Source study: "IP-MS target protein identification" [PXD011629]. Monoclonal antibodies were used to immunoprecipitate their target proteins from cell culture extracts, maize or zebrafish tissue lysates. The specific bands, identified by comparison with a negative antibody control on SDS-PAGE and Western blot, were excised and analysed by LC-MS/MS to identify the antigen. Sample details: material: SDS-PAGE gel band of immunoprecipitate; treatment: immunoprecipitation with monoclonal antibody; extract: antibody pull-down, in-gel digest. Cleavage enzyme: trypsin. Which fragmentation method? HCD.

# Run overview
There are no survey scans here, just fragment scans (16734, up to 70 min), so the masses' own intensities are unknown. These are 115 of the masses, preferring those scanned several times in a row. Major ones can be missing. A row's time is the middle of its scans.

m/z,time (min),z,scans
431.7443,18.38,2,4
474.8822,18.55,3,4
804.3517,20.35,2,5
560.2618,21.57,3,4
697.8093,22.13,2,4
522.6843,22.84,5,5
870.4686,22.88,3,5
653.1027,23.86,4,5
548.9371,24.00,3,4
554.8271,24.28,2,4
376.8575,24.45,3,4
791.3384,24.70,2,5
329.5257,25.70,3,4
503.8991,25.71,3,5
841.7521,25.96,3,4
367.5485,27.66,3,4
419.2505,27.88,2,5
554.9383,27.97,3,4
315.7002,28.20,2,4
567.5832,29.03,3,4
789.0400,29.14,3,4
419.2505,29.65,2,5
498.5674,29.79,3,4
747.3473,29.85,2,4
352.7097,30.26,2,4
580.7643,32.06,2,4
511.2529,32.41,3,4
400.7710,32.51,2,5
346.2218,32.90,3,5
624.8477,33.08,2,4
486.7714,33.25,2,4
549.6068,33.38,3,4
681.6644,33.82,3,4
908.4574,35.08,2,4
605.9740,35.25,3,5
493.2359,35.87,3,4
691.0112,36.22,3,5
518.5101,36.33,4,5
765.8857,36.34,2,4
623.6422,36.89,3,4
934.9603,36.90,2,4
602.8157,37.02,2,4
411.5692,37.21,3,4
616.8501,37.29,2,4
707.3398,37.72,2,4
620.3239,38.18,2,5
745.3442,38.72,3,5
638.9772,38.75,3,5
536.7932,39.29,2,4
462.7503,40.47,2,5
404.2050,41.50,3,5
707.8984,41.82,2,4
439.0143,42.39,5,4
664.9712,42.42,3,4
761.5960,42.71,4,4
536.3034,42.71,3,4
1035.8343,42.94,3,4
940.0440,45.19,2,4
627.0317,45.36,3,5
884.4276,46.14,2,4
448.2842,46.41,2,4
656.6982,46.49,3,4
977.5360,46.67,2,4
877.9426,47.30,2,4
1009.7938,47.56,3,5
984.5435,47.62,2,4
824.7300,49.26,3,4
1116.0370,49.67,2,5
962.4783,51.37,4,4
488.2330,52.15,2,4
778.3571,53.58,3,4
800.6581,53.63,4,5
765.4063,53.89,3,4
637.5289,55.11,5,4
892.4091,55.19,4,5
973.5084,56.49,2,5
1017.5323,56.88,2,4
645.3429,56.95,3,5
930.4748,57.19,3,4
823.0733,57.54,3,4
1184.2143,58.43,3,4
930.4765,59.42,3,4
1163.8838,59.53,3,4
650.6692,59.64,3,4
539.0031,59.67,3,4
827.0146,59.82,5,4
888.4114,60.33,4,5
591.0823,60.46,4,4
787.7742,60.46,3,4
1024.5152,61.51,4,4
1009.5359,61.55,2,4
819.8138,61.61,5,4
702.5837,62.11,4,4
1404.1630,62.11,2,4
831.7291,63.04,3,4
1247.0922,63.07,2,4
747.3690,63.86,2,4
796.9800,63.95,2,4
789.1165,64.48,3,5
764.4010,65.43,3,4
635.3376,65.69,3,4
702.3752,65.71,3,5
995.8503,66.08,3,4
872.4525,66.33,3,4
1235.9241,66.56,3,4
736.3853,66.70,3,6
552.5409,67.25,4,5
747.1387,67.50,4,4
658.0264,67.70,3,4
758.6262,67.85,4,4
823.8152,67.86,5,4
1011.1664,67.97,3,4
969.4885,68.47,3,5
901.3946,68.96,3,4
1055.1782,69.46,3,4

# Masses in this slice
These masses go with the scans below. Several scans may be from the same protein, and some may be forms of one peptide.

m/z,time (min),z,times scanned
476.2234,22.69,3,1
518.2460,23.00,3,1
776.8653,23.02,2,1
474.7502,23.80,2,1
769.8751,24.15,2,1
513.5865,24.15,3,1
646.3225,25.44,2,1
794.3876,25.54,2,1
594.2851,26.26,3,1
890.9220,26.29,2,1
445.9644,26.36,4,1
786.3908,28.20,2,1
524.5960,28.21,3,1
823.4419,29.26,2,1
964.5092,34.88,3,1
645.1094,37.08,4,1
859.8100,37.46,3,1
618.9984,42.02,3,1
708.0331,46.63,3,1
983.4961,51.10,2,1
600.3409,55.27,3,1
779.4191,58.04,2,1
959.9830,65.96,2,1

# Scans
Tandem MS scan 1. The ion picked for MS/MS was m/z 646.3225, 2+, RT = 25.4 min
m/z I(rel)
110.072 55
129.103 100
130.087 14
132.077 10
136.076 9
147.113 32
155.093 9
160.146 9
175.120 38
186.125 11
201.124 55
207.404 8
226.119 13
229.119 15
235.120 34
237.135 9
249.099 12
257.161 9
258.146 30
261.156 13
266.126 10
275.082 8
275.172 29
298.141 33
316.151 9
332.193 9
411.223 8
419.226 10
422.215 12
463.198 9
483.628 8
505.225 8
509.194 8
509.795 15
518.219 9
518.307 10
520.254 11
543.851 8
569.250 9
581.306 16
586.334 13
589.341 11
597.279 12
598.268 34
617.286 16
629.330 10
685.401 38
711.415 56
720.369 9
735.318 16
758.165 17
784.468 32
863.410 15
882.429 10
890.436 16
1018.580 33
Best match: DLSLKTEDDQK 0.99
Source protein: Zinc finger and BTB domain-containing protein 21 (ZBTB21, Q9ULJ3, Homo sapiens)
Peaks accounted for: y1-H2O 129.103; y1-NH3 130.087; y1 147.113; a2 201.124; b2 229.119; y2-H2O 257.161; y2-NH3 258.146; y2 275.172; b3-H2O 298.141; b3 316.151; b4-H2O 411.223; y4 505.225; y6 735.318; y7 863.410
Probable co-eluting peptide: NC[Carbamidomethyl]PHVVVGTPGR (2+, m/z 646.83): y1 175.120; b2 275.082; b4 509.194; y6 586.334; y7 685.401; y8 784.468; y10 1018.580

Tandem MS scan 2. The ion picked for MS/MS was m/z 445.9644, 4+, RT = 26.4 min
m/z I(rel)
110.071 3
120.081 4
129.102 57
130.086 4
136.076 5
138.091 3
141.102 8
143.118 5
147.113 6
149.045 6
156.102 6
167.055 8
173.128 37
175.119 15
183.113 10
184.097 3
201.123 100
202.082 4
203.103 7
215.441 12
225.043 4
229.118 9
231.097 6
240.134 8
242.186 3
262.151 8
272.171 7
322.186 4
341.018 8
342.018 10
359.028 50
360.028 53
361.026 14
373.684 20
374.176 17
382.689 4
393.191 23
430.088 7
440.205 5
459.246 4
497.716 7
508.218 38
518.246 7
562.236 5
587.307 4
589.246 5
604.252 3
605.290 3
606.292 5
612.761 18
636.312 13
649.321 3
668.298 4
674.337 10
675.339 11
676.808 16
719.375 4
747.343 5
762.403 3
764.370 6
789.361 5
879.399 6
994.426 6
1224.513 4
Against scan 1, the neutral mass is about 489.20 Da heavier. The peaks in common include that scan's b2. Shifted by that mass: that scan's y1 to 636.312 (y5 here), y2 to 764.370 (y6 here), y4 to 994.426 (y8 here), y6 to 1224.513 (y10 here).
Best match: DLSLKTEDDQKDMSR 0.99
Source protein: Zinc finger and BTB domain-containing protein 21 (ZBTB21, Q9ULJ3, Homo sapiens)
Peaks accounted for: y1 175.119; a2 201.123; TE-CO internal 203.103; b2 229.118; TE internal 231.097; LK internal 242.186; y2 262.151; y6-H2O 2+ 373.684; y6-NH3 2+ 374.176; y6 2+ 382.689; y3 393.191; y7 2+ 440.205; y8 2+ 497.716; y4 508.218; y13 3+ 518.246; y9 2+ 562.236; y10-NH3 2+ 604.252; y10 2+ 612.761; y5 636.312; y11-NH3 2+ 668.298; y11 2+ 676.808; y6-NH3 747.343; y6 764.370; y7 879.399; y8 994.426; y10 1224.513

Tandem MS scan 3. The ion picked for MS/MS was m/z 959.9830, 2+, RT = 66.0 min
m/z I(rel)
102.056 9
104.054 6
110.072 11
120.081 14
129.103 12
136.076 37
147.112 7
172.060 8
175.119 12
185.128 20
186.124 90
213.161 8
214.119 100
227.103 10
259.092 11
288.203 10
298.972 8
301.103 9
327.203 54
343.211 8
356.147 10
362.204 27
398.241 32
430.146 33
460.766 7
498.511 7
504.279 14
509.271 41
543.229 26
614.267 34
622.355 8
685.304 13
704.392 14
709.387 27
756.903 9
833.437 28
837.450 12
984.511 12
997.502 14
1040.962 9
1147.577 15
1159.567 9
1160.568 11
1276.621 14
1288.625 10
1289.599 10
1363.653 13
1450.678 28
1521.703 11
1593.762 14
Best match: NVLAASSEYFQSLFTNK 0.99
Source protein: Zinc finger and BTB domain-containing protein 21 (ZBTB21, Q9ULJ3, Homo sapiens)
Peaks accounted for: immonium E 102.056; immonium F 120.081; y1-H2O 129.103; immonium Y 136.076; y1 147.112; LA internal 185.128; a2 186.124; VL internal 213.161; b2 214.119; b3 327.203; y3 362.204; b4 398.241; y4 509.271; y5 622.355; y6 709.387; y7 837.450; y8 984.511; y9 1147.577; y10 1276.621; y11 1363.653; y12 1450.678
Probable co-eluting peptide: ILSQVLFTETDDPEEYYESLSELR (3+, m/z 959.47): y1 175.119; y2 288.203; y4 504.279; y6 704.392; y7 833.437; y9 1159.567

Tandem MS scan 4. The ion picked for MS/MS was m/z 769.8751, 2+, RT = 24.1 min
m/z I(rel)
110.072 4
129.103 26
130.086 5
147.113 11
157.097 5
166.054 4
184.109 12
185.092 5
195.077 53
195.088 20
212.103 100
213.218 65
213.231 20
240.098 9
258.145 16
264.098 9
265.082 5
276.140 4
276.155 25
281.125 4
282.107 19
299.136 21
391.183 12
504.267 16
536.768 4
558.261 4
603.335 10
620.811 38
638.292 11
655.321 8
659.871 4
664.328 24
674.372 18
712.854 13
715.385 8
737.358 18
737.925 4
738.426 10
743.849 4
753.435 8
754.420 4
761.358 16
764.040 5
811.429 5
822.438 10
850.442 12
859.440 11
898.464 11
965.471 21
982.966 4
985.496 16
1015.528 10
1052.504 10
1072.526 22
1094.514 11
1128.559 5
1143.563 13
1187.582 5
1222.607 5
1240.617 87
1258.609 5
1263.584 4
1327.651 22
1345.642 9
Best match: NPSPASSSHAVLDEK 0.99
Source protein: Zinc finger and BTB domain-containing protein 21 (ZBTB21, Q9ULJ3, Homo sapiens)
Peaks accounted for: immonium H 110.072; y1-H2O 129.103; y1-NH3 130.086; y1 147.113; PS-CO internal 157.097; a2 184.109; PS internal 185.092; b2-NH3 195.077; b2 212.103; y2-H2O 258.145; y2 276.155; b3-H2O 281.125; b3-NH3 282.107; b3 299.136; y3 391.183; y4 504.267; y10 2+ 536.768; y5 603.335; y12 2+ 620.811; y13-H2O 2+ 655.321; y13 2+ 664.328; y6 674.372; y14 2+ 712.854; parent-NH3 2+ 761.358; y7 811.429; y8 898.464; y9 985.496; y10 1072.526; y11 1143.563; y12-H2O 1222.607; y12 1240.617; y13 1327.651

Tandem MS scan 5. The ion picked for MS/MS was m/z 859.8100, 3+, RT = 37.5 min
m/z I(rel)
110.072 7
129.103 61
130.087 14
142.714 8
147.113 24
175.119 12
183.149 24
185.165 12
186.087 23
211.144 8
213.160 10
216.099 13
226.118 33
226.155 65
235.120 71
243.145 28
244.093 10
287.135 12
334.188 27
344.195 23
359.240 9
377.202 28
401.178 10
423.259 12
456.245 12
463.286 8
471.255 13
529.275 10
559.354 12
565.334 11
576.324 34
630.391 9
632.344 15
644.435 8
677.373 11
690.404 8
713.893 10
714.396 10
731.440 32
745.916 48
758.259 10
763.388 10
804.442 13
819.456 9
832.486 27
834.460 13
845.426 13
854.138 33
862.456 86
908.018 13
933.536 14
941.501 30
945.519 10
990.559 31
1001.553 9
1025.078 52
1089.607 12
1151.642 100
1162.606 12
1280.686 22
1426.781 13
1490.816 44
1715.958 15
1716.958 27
Best match: ANTNKPHVPKPIEPLHNLSLTEK 0.99
Source protein: Zinc finger and BTB domain-containing protein 21 (ZBTB21, Q9ULJ3, Homo sapiens)
Peaks accounted for: immonium H 110.072; y1-H2O 129.103; y1-NH3 130.087; y1 147.113; PI-CO internal 183.149; b2 186.087; PI internal 211.144; NT internal 216.099; KP internal 226.155; PH internal 235.120; NK internal 243.145; b3 287.135; PHV internal 334.188; TNK internal 344.195; y3 377.202; b4 401.178; y8 2+ 471.255; b5 529.275; PKPIE internal 565.334; y10 2+ 576.324; y6 690.404; b13 2+ 713.893; b13 2+ isotope 714.396; y13 2+ 745.916; b7 763.388; y7 804.442; a8 834.460; b8-NH3 845.426; parent-NH3 3+ 854.138; b8 862.456; y16 2+ 908.018; y8 941.501; y18 2+ 1025.078; y10 1151.642; y11 1280.686; b13 1426.781; y13 1490.816; y15 1715.958; y15 isotope 1716.958

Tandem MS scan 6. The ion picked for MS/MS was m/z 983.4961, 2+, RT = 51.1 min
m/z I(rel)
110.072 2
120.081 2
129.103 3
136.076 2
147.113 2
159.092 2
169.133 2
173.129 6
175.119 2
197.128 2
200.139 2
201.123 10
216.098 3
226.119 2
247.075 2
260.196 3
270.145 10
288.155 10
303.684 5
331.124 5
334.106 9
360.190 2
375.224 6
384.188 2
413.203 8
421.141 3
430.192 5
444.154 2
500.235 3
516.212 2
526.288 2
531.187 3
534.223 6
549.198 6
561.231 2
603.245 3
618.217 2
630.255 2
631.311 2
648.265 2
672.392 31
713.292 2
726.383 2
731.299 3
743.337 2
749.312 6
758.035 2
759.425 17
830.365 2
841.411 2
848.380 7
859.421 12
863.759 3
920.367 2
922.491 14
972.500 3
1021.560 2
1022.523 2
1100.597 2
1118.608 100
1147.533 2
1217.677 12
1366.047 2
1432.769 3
Best match: SLSMDSQVPVYSPSIDLK 0.99
Source protein: Zinc finger and BTB domain-containing protein 21 (ZBTB21, Q9ULJ3, Homo sapiens)
Peaks accounted for: y1-H2O 129.103; immonium Y 136.076; y1 147.113; VP-CO internal 169.133; a2 173.129; VP internal 197.128; b2 201.123; SQ internal 216.098; MD internal 247.075; y2 260.196; b3-H2O 270.145; b3 288.155; DSQ internal 331.124; SMD internal 334.106; PVY internal 360.190; y3 375.224; PSID internal 413.203; SMDS internal 421.141; DSQV internal 430.192; b5-H2O 516.212; PSIDL internal 526.288; b5 534.223; b6-H2O 603.245; PVYSPS internal 631.311; y6 672.392; b7-H2O 731.299; b7 749.312; y7 759.425; b8-H2O 830.365; b8 848.380; y8 922.491; y9 1021.560; y10-H2O 1100.597; y10 1118.608; y11 1217.677; y13 1432.769

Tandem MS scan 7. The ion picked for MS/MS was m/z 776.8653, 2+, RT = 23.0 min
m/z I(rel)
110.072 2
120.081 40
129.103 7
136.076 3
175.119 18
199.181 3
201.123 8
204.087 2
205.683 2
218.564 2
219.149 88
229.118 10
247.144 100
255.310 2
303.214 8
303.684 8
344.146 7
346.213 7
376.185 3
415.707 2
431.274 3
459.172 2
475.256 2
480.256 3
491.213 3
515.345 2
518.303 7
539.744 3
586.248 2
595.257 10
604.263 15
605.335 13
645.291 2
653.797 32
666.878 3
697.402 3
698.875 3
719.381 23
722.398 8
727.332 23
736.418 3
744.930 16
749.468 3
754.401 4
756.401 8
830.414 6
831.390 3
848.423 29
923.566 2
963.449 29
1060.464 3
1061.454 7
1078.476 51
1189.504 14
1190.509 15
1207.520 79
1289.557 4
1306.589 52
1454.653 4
Best match: VFVEDDENSSQKR 0.99
Source protein: Zinc finger and BTB domain-containing protein 21 (ZBTB21, Q9ULJ3, Homo sapiens)
Peaks accounted for: immonium F 120.081; y1 175.119; VE-CO internal 201.123; a2 219.149; VE internal 229.118; b2 247.144; y2 303.214; VED internal 344.146; b3 346.213; FVE internal 376.185; y7-H2O 2+ 415.707; y3 431.274; VEDD internal 459.172; b4 475.256; FVED internal 491.213; y4 518.303; y9 2+ 539.744; y10-H2O 2+ 595.257; y10 2+ 604.263; y5 605.335; y11 2+ 653.797; y6 719.381; y12 2+ 727.332; y7-H2O 830.414; y7-NH3 831.390; y7 848.423; y8 963.449; y9-H2O 1060.464; y9-NH3 1061.454; y9 1078.476; y10-H2O 1189.504; y10-H2O isotope 1190.509; y10 1207.520; y11-NH3 1289.557; y11 1306.589

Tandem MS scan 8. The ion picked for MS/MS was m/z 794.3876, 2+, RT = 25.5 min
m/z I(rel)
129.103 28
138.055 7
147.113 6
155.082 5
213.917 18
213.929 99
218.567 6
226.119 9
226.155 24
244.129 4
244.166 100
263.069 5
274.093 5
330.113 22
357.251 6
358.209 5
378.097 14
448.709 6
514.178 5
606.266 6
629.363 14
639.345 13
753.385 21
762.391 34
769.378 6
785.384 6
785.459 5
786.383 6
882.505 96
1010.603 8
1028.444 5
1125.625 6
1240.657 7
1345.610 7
Best match: EAM[Oxidation]DDKPGVSGQLPK 0.99
Source protein: Zinc finger and BTB domain-containing protein 21 (ZBTB21, Q9ULJ3, Homo sapiens)
Peaks accounted for: y1-H2O 129.103; y1 147.113; PG internal 155.082; y2-H2O 226.155; DK internal 244.129; y2 244.166; M[Oxidation]D internal 263.069; b3-H2O 330.113; y3 357.251; M[Oxidation]DD internal 378.097; b5-CH4SO 514.178; y6 629.363; parent-CH4SO 2+ 762.391; parent-H2O 2+ 785.384; y8 785.459; y9 882.505; y10 1010.603; b10-H2O 1028.444; y11 1125.625; y12 1240.657

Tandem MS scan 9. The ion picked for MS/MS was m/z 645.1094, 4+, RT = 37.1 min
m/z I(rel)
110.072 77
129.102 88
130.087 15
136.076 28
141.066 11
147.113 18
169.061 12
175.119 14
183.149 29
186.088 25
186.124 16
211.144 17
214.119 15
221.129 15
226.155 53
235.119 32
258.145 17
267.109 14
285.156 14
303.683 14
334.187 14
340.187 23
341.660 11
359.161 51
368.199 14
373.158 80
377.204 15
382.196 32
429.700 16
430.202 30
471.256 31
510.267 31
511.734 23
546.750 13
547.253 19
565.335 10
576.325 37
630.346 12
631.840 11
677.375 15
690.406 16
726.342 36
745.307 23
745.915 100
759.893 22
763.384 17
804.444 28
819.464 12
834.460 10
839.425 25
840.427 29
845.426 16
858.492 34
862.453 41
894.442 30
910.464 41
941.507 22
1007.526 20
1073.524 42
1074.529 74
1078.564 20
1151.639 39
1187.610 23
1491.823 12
Same neutral mass as scan 5, at another charge and at about the same time. Recurring here: scan 5's y3, y6, y7, y8, y8 2+, y10, y10 2+ and y13 2+.
Best match: ANTNKPHVPKPIEPLHNLSLTEK 0.90
Source protein: Zinc finger and BTB domain-containing protein 21 (ZBTB21, Q9ULJ3, Homo sapiens)
Peaks accounted for: immonium H 110.072; y1-H2O 129.102; y1-NH3 130.087; y1 147.113; b2-NH3 169.061; b2 186.088; y2-H2O 258.145; PHV internal 334.187; PIE internal 340.187; y3 377.204; b7 2+ 382.196; y8 2+ 471.256; PKPIE internal 565.335; y10 2+ 576.325; y11-H2O 2+ 631.840; y6 690.406; y13 2+ 745.915; b7 763.384; y7 804.444; a8 834.460; b8-NH3 845.426; y15 2+ 858.492; b8 862.453; y8 941.507; y10 1151.639
Probable co-eluting peptide: HEM[Oxidation]PPHIYAITDTAYR (3+, m/z 644.31): y1 175.119; b2 267.109; y4 510.267; y6 726.342; b6 745.307; y7 839.425; y8 910.464; y9 1073.524

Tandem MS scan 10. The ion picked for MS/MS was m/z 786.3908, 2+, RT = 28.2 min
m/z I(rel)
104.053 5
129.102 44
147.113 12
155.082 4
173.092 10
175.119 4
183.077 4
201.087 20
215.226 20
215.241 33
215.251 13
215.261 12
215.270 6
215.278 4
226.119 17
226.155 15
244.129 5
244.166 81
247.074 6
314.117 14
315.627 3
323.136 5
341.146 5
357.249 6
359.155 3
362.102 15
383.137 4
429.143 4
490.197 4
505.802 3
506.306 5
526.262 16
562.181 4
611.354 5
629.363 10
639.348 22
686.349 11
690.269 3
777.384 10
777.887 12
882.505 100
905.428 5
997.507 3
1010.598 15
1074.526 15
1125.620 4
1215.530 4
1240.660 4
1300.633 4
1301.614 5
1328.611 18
Compared with scan 8, the neutral mass is about 15.99 Da lighter. Shared peaks include that scan's y1, y2, y3, y6, y9, y10, y11 and y12.
Best match: EAMDDKPGVSGQLPK 0.99
Source protein: Zinc finger and BTB domain-containing protein 21 (ZBTB21, Q9ULJ3, Homo sapiens)
Peaks accounted for: immonium M 104.053; y1-H2O 129.102; y1 147.113; PG internal 155.082; a2 173.092; b2-H2O 183.077; b2 201.087; y2-H2O 226.155; DK internal 244.129; y2 244.166; MD internal 247.074; b3-H2O 314.117; y3 357.249; DDK internal 359.155; MDD internal 362.102; b4-H2O 429.143; MDDK internal 490.197; y10 2+ 505.802; PGVSGQ internal 526.262; b5 562.181; y6-H2O 611.354; y6 629.363; y13 2+ 686.349; b6 690.269; parent-H2O 2+ 777.384; parent-NH3 2+ 777.887; y9 882.505; y10 1010.598; y11 1125.620; b12 1215.530; y12 1240.660; b13 1328.611

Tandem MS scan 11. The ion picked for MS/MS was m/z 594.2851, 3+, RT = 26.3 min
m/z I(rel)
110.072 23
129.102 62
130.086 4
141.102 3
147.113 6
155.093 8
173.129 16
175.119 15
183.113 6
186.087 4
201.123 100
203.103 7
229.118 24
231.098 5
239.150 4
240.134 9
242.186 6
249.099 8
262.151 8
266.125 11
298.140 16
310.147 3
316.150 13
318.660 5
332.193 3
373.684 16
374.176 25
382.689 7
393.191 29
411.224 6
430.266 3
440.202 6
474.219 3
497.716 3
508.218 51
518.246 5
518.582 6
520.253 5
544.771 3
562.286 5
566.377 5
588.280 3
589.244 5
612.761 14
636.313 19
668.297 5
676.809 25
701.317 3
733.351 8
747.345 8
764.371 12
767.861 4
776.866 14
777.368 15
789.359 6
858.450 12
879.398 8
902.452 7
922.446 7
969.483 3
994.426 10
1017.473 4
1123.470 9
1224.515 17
The same neutral mass as scan 2, at another charge and at about the same time. Recurring here: scan 2's y7, y7 2+, y8, y8 2+, y10, y10 2+, y11 2+ and y13 3+.
Best match: DLSLKTEDDQKDMSR 0.99
Source protein: Zinc finger and BTB domain-containing protein 21 (ZBTB21, Q9ULJ3, Homo sapiens)
Peaks accounted for: y1 175.119; a2 201.123; TE-CO internal 203.103; b2 229.118; TE internal 231.098; LK internal 242.186; y2 262.151; b3-H2O 298.140; y5-NH3 2+ 310.147; b3 316.150; y5 2+ 318.660; y6-H2O 2+ 373.684; y6-NH3 2+ 374.176; y6 2+ 382.689; y3 393.191; b4-H2O 411.224; SLKT internal 430.266; y7 2+ 440.202; KTED internal 474.219; y8 2+ 497.716; y4 508.218; y13 3+ 518.246; y13 3+ isotope 518.582; parent-H2O 3+ 588.280; y10 2+ 612.761; y5 636.313; y11-NH3 2+ 668.297; y11 2+ 676.809; y12 2+ 733.351; y6-NH3 747.345; y6 764.371; y13-H2O 2+ 767.861; y13 2+ 776.866; y13 2+ isotope 777.368; y7 879.398; b8 902.452; y8 994.426; b9 1017.473; y9 1123.470; y10 1224.515

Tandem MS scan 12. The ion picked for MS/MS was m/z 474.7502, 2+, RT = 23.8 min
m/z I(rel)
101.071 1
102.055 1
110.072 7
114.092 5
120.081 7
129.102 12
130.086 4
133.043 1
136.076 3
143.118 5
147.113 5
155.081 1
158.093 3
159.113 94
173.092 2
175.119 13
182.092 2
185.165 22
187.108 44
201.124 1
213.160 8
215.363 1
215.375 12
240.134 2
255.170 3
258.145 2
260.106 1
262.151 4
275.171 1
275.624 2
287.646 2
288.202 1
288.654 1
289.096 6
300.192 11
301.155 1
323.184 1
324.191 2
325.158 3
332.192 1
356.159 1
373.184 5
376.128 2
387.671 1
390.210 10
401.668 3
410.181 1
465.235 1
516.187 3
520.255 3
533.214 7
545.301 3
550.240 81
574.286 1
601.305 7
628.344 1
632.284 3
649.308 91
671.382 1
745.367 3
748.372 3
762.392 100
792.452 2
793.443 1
Best match: SVIVC[Carbamidomethyl]QSR 0.99
Source protein: Zinc finger and BTB domain-containing protein 21 (ZBTB21, Q9ULJ3, Homo sapiens)
Peaks accounted for: immonium Q 101.071; immonium C(cam) 133.043; y1-NH3 158.093; a2 159.113; y1 175.119; VI-CO internal 185.165; b2 187.108; VI internal 213.160; VC[Carbamidomethyl] internal 260.106; y2 262.151; y4 2+ 275.624; C[Carbamidomethyl]Q internal 289.096; b3 300.192; y5 2+ 325.158; y3-NH3 373.184; C[Carbamidomethyl]QS internal 376.128; y3 390.210; y4-NH3 533.214; y4 550.240; y5-NH3 632.284; y5 649.308; y6-NH3 745.367; y6 762.392

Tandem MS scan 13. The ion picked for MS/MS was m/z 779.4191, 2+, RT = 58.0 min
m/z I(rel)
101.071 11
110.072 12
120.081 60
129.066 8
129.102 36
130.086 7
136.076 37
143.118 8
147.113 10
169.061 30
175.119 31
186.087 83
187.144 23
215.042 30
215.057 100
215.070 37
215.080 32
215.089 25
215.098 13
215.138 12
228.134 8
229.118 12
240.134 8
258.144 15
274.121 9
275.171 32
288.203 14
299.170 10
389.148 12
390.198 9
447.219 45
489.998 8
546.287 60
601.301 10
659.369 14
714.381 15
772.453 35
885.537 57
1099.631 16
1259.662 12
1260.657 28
Best match: GQLC[Carbamidomethyl]DVLLIVGDQK 0.99
Source protein: Zinc finger and BTB domain-containing protein 21 (ZBTB21, Q9ULJ3, Homo sapiens)
Peaks accounted for: immonium Q 101.071; y1-H2O 129.102; y1-NH3 130.086; y1 147.113; b2-NH3 169.061; b2 186.087; y2-NH3 258.144; LC[Carbamidomethyl] internal 274.121; y2 275.171; b3 299.170; LC[Carbamidomethyl]D internal 389.148; y3 390.198; y4 447.219; y5 546.287; y6 659.369; y7 772.453; y8 885.537; y10 1099.631; y11 1259.662

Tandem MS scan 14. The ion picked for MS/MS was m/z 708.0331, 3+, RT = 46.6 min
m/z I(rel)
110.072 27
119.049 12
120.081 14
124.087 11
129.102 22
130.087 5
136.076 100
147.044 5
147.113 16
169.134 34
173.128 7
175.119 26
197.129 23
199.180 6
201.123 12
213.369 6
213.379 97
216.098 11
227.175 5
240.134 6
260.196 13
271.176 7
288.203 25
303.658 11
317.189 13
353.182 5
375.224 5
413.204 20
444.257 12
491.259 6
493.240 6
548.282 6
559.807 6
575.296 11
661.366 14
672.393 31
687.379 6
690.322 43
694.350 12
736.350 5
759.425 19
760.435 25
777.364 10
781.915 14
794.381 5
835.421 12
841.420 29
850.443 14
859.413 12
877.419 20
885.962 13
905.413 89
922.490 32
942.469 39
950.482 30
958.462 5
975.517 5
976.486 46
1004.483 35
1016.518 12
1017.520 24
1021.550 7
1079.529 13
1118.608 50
Against scan 6, this peptide measures about 156.10 Da heavier. Recurring here: scan 6's y1, y2, y3, y6, y7, y8, y9 and y10. Shifted by that mass: that scan's b3 to 444.257 (b4 here), b5 to 690.322 (b6 here), b7 to 905.413 (b8 here), b8 to 1004.483 (b9 here).
Best match: RSLSMDSQVPVYSPSIDLK 0.99
Source protein: Zinc finger and BTB domain-containing protein 21 (ZBTB21, Q9ULJ3, Homo sapiens)
Peaks accounted for: y1-H2O 129.102; y1-NH3 130.087; immonium Y 136.076; y1 147.113; y2 260.196; y3 375.224; PSID internal 413.204; b4 444.257; y10 2+ 559.807; b5 575.296; y6 672.393; b6 690.322; y7 759.425; b7 777.364; a8 877.419; b8 905.413; y8 922.490; a9 976.486; b9 1004.483; y9 1021.550; y10 1118.608

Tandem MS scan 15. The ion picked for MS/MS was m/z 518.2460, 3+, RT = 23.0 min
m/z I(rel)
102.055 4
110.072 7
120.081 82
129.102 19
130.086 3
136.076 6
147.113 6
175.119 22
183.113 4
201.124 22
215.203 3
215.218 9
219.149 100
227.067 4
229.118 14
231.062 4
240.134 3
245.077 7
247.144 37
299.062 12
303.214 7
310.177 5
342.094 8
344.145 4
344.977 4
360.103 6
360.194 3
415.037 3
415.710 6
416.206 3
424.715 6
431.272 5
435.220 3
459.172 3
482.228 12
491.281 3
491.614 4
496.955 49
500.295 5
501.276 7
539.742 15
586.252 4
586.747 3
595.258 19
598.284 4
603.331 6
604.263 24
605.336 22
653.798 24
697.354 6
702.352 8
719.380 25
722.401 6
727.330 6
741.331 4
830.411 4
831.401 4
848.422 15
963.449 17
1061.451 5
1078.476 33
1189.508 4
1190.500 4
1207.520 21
Same neutral mass as scan 7, in a different charge state and at about the same time. Shared peaks include that scan's y7, y8, y9, y9 2+, y10, y10 2+, y11 2+ and y12 2+.
Best match: VFVEDDENSSQKR 0.99
Source protein: Zinc finger and BTB domain-containing protein 21 (ZBTB21, Q9ULJ3, Homo sapiens)
Peaks accounted for: immonium E 102.055; immonium F 120.081; y1 175.119; VE-CO internal 201.124; a2 219.149; ED-H2O internal 227.067; VE internal 229.118; DD internal 231.062; ED internal 245.077; b2 247.144; y2 303.214; EDD-H2O internal 342.094; VED internal 344.145; EDD internal 360.103; y6 2+ 360.194; y7-H2O 2+ 415.710; y7-NH3 2+ 416.206; y7 2+ 424.715; y3 431.272; VEDD internal 459.172; y8 2+ 482.228; y4-H2O 500.295; y4-NH3 501.276; y9 2+ 539.742; y10-H2O 2+ 595.258; y10 2+ 604.263; y5 605.336; y11 2+ 653.798; y6-NH3 702.352; y6 719.380; y12 2+ 727.330; y7-H2O 830.411; y7-NH3 831.401; y7 848.422; y8 963.449; y9-NH3 1061.451; y9 1078.476; y10-H2O 1189.508; y10-NH3 1190.500; y10 1207.520

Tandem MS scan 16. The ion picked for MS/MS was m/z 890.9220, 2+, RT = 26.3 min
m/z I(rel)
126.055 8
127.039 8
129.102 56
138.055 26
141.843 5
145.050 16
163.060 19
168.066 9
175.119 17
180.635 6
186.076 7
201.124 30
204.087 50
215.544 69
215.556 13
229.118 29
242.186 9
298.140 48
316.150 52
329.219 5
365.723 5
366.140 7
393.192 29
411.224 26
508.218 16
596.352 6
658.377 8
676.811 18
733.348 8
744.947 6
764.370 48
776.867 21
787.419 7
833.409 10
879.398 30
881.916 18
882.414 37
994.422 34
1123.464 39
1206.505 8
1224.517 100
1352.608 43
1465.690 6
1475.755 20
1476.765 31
The same neutral mass as scan 2, in a different charge state and at about the same time. Recurring here: scan 2's y1, y3, y4, y6, y7, y8, y10 and y11 2+.
Best match: DLSLKTEDDQKDMSR 0.99
Source protein: Zinc finger and BTB domain-containing protein 21 (ZBTB21, Q9ULJ3, Homo sapiens)
Peaks accounted for: y1 175.119; a2 201.124; b2 229.118; LK internal 242.186; b3-H2O 298.140; b3 316.150; SLK internal 329.219; y3 393.192; b4-H2O 411.224; y4 508.218; b6 658.377; y11 2+ 676.811; y12 2+ 733.348; y6 764.370; y13 2+ 776.867; b7 787.419; y14 2+ 833.409; y7 879.398; parent-H2O 2+ 881.916; parent-NH3 2+ 882.414; y8 994.422; y9 1123.464; y10-H2O 1206.505; y10 1224.517; y11 1352.608; y12 1465.690

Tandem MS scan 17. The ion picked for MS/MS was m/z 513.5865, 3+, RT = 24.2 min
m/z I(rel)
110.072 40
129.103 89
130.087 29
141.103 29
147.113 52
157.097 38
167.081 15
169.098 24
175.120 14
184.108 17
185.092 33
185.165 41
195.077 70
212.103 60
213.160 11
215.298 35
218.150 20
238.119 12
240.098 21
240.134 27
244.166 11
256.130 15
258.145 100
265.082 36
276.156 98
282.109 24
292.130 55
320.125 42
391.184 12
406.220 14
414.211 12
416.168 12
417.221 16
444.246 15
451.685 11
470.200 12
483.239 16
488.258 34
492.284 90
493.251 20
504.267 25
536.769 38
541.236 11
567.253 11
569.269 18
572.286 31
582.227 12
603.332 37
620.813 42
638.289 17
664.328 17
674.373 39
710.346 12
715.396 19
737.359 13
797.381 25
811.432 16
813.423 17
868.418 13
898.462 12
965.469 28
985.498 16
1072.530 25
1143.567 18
Same neutral mass as scan 4, in a different charge state and at about the same time. Recurring here: that scan's y7, y8, y9, y10, y10 2+, y11, y12 2+ and y13 2+.
Best match: NPSPASSSHAVLDEK 0.99
Source protein: Zinc finger and BTB domain-containing protein 21 (ZBTB21, Q9ULJ3, Homo sapiens)
Peaks accounted for: immonium H 110.072; y1-H2O 129.103; y1-NH3 130.087; PA-CO internal 141.103; y1 147.113; PS-CO internal 157.097; PS-H2O internal 167.081; PA internal 169.098; a2 184.108; PS internal 185.092; VL-CO internal 185.165; b2-NH3 195.077; b2 212.103; VL internal 213.160; SPA-H2O internal 238.119; SPA internal 256.130; y2-H2O 258.145; y2 276.156; b3-NH3 282.109; y3 391.184; y7 2+ 406.220; y12 3+ 414.211; y9 2+ 493.251; y4 504.267; y10 2+ 536.769; PASSSH internal 567.253; y11 2+ 572.286; y5 603.332; y12 2+ 620.813; y13 2+ 664.328; y6 674.373; y7 811.432; y8 898.462; y9 985.498; y10 1072.530; y11 1143.567

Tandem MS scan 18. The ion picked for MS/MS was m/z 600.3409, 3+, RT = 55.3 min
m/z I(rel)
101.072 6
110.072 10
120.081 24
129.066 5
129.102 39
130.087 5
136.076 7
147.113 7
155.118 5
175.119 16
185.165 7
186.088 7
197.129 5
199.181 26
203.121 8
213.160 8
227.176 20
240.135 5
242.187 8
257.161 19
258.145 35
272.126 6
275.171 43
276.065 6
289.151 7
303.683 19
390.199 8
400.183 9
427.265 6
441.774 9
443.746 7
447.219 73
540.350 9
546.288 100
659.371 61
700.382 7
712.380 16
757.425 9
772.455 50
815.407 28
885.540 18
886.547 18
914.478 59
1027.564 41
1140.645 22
Against scan 13, the neutral mass is about 241.18 Da heavier. Shared peaks include scan 13's y1, y2, y3, y4, y5, y6, y7 and y8. Shifted by that mass: that scan's b2 to 427.265 (b4 here), b3 to 540.350 (b5 here).
Best match: LKGQLC[Carbamidomethyl]DVLLIVGDQK 0.99
Source protein: Zinc finger and BTB domain-containing protein 21 (ZBTB21, Q9ULJ3, Homo sapiens)
Peaks accounted for: immonium Q 101.072; y1-H2O 129.102; y1-NH3 130.087; y1 147.113; VL-CO internal 185.165; GQ internal 186.088; LL-CO internal 199.181; VL internal 213.160; LL internal 227.176; b2 242.187; y2-H2O 257.161; y2-NH3 258.145; VGD internal 272.126; y2 275.171; C[Carbamidomethyl]D internal 276.065; y3 390.199; VGDQ internal 400.183; b4 427.265; y4 447.219; b5 540.350; y5 546.288; y6 659.371; b6 700.382; y7 772.455; b7 815.407; y8 885.540; y8 isotope 886.547; b8 914.478; b9 1027.564; b10 1140.645

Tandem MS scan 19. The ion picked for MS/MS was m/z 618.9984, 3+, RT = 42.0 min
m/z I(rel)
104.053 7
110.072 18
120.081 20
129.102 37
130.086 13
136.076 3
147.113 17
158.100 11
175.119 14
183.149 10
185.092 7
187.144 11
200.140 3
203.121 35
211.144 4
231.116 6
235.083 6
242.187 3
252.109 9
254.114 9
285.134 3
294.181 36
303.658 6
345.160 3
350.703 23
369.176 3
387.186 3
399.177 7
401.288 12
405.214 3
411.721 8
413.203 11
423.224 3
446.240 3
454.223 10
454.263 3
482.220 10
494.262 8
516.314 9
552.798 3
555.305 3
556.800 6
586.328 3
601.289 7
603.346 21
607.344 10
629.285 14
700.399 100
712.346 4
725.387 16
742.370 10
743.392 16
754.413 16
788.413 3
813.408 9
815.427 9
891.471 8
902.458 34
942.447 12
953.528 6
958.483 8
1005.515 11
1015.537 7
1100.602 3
Best match: IKTEPSSPLSDPSDIIR 0.99
Source protein: Zinc finger and BTB domain-containing protein 21 (ZBTB21, Q9ULJ3, Homo sapiens)
Peaks accounted for: y1 175.119; b2 242.187; y6 2+ 350.703; PSSP internal 369.176; y3 401.288; b8-H2O 2+ 411.721; PLSD internal 413.203; b4-H2O 454.263; y4 516.314; y10 2+ 556.800; y5 603.346; y6 700.399; b7-H2O 725.387; b7 743.392; y7 815.427; y8 902.458; b9 953.528; y9 1015.537

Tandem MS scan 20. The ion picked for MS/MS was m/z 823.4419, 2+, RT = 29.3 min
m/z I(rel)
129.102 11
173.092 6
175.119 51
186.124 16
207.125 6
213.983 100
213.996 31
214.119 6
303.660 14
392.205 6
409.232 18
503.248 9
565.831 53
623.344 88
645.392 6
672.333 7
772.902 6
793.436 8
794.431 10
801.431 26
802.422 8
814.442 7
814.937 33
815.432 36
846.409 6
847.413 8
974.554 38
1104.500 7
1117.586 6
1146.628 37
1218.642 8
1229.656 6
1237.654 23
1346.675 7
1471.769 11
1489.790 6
Best match: TALDDRPQVLQPHR 0.90
Source protein: Zinc finger and BTB domain-containing protein 21 (ZBTB21, Q9ULJ3, Homo sapiens)
Peaks accounted for: b2 173.092; y1 175.119; y3-NH3 392.205; y3 409.232; y9 2+ 565.831; y10 2+ 623.344; b6 672.333; parent-H2O 2+ 814.442; parent-NH3 2+ 814.937; parent-NH3 2+ isotope 815.432; y8 974.554; b11 1237.654; b13 1471.769

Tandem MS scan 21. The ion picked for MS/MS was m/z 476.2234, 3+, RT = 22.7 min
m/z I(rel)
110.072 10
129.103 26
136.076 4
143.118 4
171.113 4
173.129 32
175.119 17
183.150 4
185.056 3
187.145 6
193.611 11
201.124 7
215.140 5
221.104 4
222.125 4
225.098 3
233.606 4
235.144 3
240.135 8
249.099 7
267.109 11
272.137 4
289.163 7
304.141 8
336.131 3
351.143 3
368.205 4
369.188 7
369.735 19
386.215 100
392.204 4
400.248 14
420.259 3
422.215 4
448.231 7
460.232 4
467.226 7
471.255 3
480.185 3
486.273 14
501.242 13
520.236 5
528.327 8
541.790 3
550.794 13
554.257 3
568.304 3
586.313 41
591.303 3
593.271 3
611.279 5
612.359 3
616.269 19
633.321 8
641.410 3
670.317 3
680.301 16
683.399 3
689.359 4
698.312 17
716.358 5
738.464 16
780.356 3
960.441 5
Best match: SLEHSGSLDDPNR 0.99
Source protein: Zinc finger and BTB domain-containing protein 21 (ZBTB21, Q9ULJ3, Homo sapiens)
Peaks accounted for: immonium H 110.072; a2 173.129; y1 175.119; y3 2+ 193.611; b2 201.124; HS internal 225.098; EH-H2O internal 249.099; EH internal 267.109; y2-NH3 272.137; y2 289.163; y3-H2O 368.205; y3-NH3 369.188; y3 386.215; b4 467.226; y4 501.242; b5 554.257; b6-H2O 593.271; b6 611.279; y5 616.269; y12 2+ 670.317; b7-H2O 680.301; b7 698.312; y9 960.441

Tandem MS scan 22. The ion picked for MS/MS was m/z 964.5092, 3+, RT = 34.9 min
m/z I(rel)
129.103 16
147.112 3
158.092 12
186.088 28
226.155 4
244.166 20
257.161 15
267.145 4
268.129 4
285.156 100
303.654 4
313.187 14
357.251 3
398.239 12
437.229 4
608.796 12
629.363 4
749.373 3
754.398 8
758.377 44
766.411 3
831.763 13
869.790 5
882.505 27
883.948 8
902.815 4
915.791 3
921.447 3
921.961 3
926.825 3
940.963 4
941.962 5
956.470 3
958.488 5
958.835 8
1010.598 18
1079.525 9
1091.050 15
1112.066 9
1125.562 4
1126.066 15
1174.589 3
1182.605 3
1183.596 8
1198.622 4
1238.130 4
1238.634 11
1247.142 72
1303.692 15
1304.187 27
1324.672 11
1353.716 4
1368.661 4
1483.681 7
Best match: NAVLPSKPLQDREAMDDKPGVSGQLPK picked at isotope +1 0.90
Source protein: Zinc finger and BTB domain-containing protein 21 (ZBTB21, Q9ULJ3, Homo sapiens)
Peaks accounted for: y1-H2O 129.103; y1 147.112; a2 158.092; b2 186.088; y2-H2O 226.155; y2 244.166; a3 257.161; b3-H2O 267.145; b3-NH3 268.129; b3 285.156; PSK internal 313.187; y3 357.251; b4 398.239; y6 629.363; y9 882.505; y17 2+ 921.961; b17 2+ 940.963; y10 1010.598; y20 2+ 1091.050; y22 2+ 1198.622; y23-H2O 2+ 1238.130; y23-NH3 2+ 1238.634; y23 2+ 1247.142; y24 2+ 1303.692; y24 2+ isotope 1304.187

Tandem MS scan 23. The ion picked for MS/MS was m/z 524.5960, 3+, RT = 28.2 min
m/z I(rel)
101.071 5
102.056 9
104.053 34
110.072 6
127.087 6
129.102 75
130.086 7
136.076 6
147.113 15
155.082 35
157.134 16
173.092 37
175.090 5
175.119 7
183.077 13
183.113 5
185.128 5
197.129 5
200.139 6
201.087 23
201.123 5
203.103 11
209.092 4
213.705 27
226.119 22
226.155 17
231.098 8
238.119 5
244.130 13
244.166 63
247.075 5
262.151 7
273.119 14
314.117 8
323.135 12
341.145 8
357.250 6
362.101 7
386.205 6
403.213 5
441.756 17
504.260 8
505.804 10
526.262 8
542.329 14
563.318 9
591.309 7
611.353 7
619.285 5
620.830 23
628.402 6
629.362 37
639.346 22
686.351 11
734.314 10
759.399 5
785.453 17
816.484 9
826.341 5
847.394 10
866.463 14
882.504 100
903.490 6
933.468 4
The same neutral mass as scan 10, at another charge and at about the same time. Recurring here: scan 10's b2, y1, y2, y3, y6, y9, y10 2+ and y13 2+.
Best match: EAMDDKPGVSGQLPK 0.99
Source protein: Zinc finger and BTB domain-containing protein 21 (ZBTB21, Q9ULJ3, Homo sapiens)
Peaks accounted for: immonium Q 101.071; a1 102.056; immonium M 104.053; PG-CO internal 127.087; y1-H2O 129.102; y1-NH3 130.086; y1 147.113; PG internal 155.082; a2 173.092; b2-H2O 183.077; b2 201.087; y2-H2O 226.155; DK internal 244.130; y2 244.166; MD internal 247.075; SGQ internal 273.119; b3-H2O 314.117; y3 357.250; MDD internal 362.101; SGQL internal 386.205; y9 2+ 441.756; y10 2+ 505.804; PGVSGQ internal 526.262; y5 542.329; y11 2+ 563.318; y6-H2O 611.353; y12 2+ 620.830; y6 629.362; y13 2+ 686.351; y8 785.453; b8-H2O 826.341; y9 882.504

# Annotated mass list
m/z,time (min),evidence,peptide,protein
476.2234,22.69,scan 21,SLEHSGSLDDPNR,ZBTB21
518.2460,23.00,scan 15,VFVEDDENSSQKR,ZBTB21
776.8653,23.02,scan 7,VFVEDDENSSQKR,ZBTB21
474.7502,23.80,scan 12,SVIVC[Carbamidomethyl]QSR,ZBTB21
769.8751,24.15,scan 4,NPSPASSSHAVLDEK,ZBTB21
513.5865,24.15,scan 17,NPSPASSSHAVLDEK,ZBTB21
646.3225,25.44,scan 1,DLSLKTEDDQK,ZBTB21
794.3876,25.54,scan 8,EAM[Oxidation]DDKPGVSGQLPK,ZBTB21
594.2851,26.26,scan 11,DLSLKTEDDQKDMSR,ZBTB21
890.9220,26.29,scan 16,DLSLKTEDDQKDMSR,ZBTB21
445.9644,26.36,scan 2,DLSLKTEDDQKDMSR,ZBTB21
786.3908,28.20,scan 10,EAMDDKPGVSGQLPK,ZBTB21
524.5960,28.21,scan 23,EAMDDKPGVSGQLPK,ZBTB21
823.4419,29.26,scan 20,TALDDRPQVLQPHR,ZBTB21
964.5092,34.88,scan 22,NAVLPSKPLQDREAMDDKPGVSGQLPK picked at isotope +1,ZBTB21
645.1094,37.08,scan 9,ANTNKPHVPKPIEPLHNLSLTEK,ZBTB21
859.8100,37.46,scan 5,ANTNKPHVPKPIEPLHNLSLTEK,ZBTB21
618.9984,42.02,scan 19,IKTEPSSPLSDPSDIIR,ZBTB21
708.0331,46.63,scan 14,RSLSMDSQVPVYSPSIDLK,ZBTB21
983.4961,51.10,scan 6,SLSMDSQVPVYSPSIDLK,ZBTB21
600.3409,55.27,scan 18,LKGQLC[Carbamidomethyl]DVLLIVGDQK,ZBTB21
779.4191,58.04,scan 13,GQLC[Carbamidomethyl]DVLLIVGDQK,ZBTB21
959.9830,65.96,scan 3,NVLAASSEYFQSLFTNK,ZBTB21

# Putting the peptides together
- Scans 1, 2, 3, 4, 5, 6, 7, 8, 9, 10, 11, 12, 13, 14, 15, 16, 17, 18, 19, 20, 21, 22 and 23: 16 peptides of Zinc finger and BTB domain-containing protein 21 (ZBTB21, Q9ULJ3, Homo sapiens). These scans cover residues 25-40, 46-62, 135-155, 184-206, 219-231, 238-264, 342-360, 393-406, 429-445, 465-479 and 603-617 of its 1066 residues.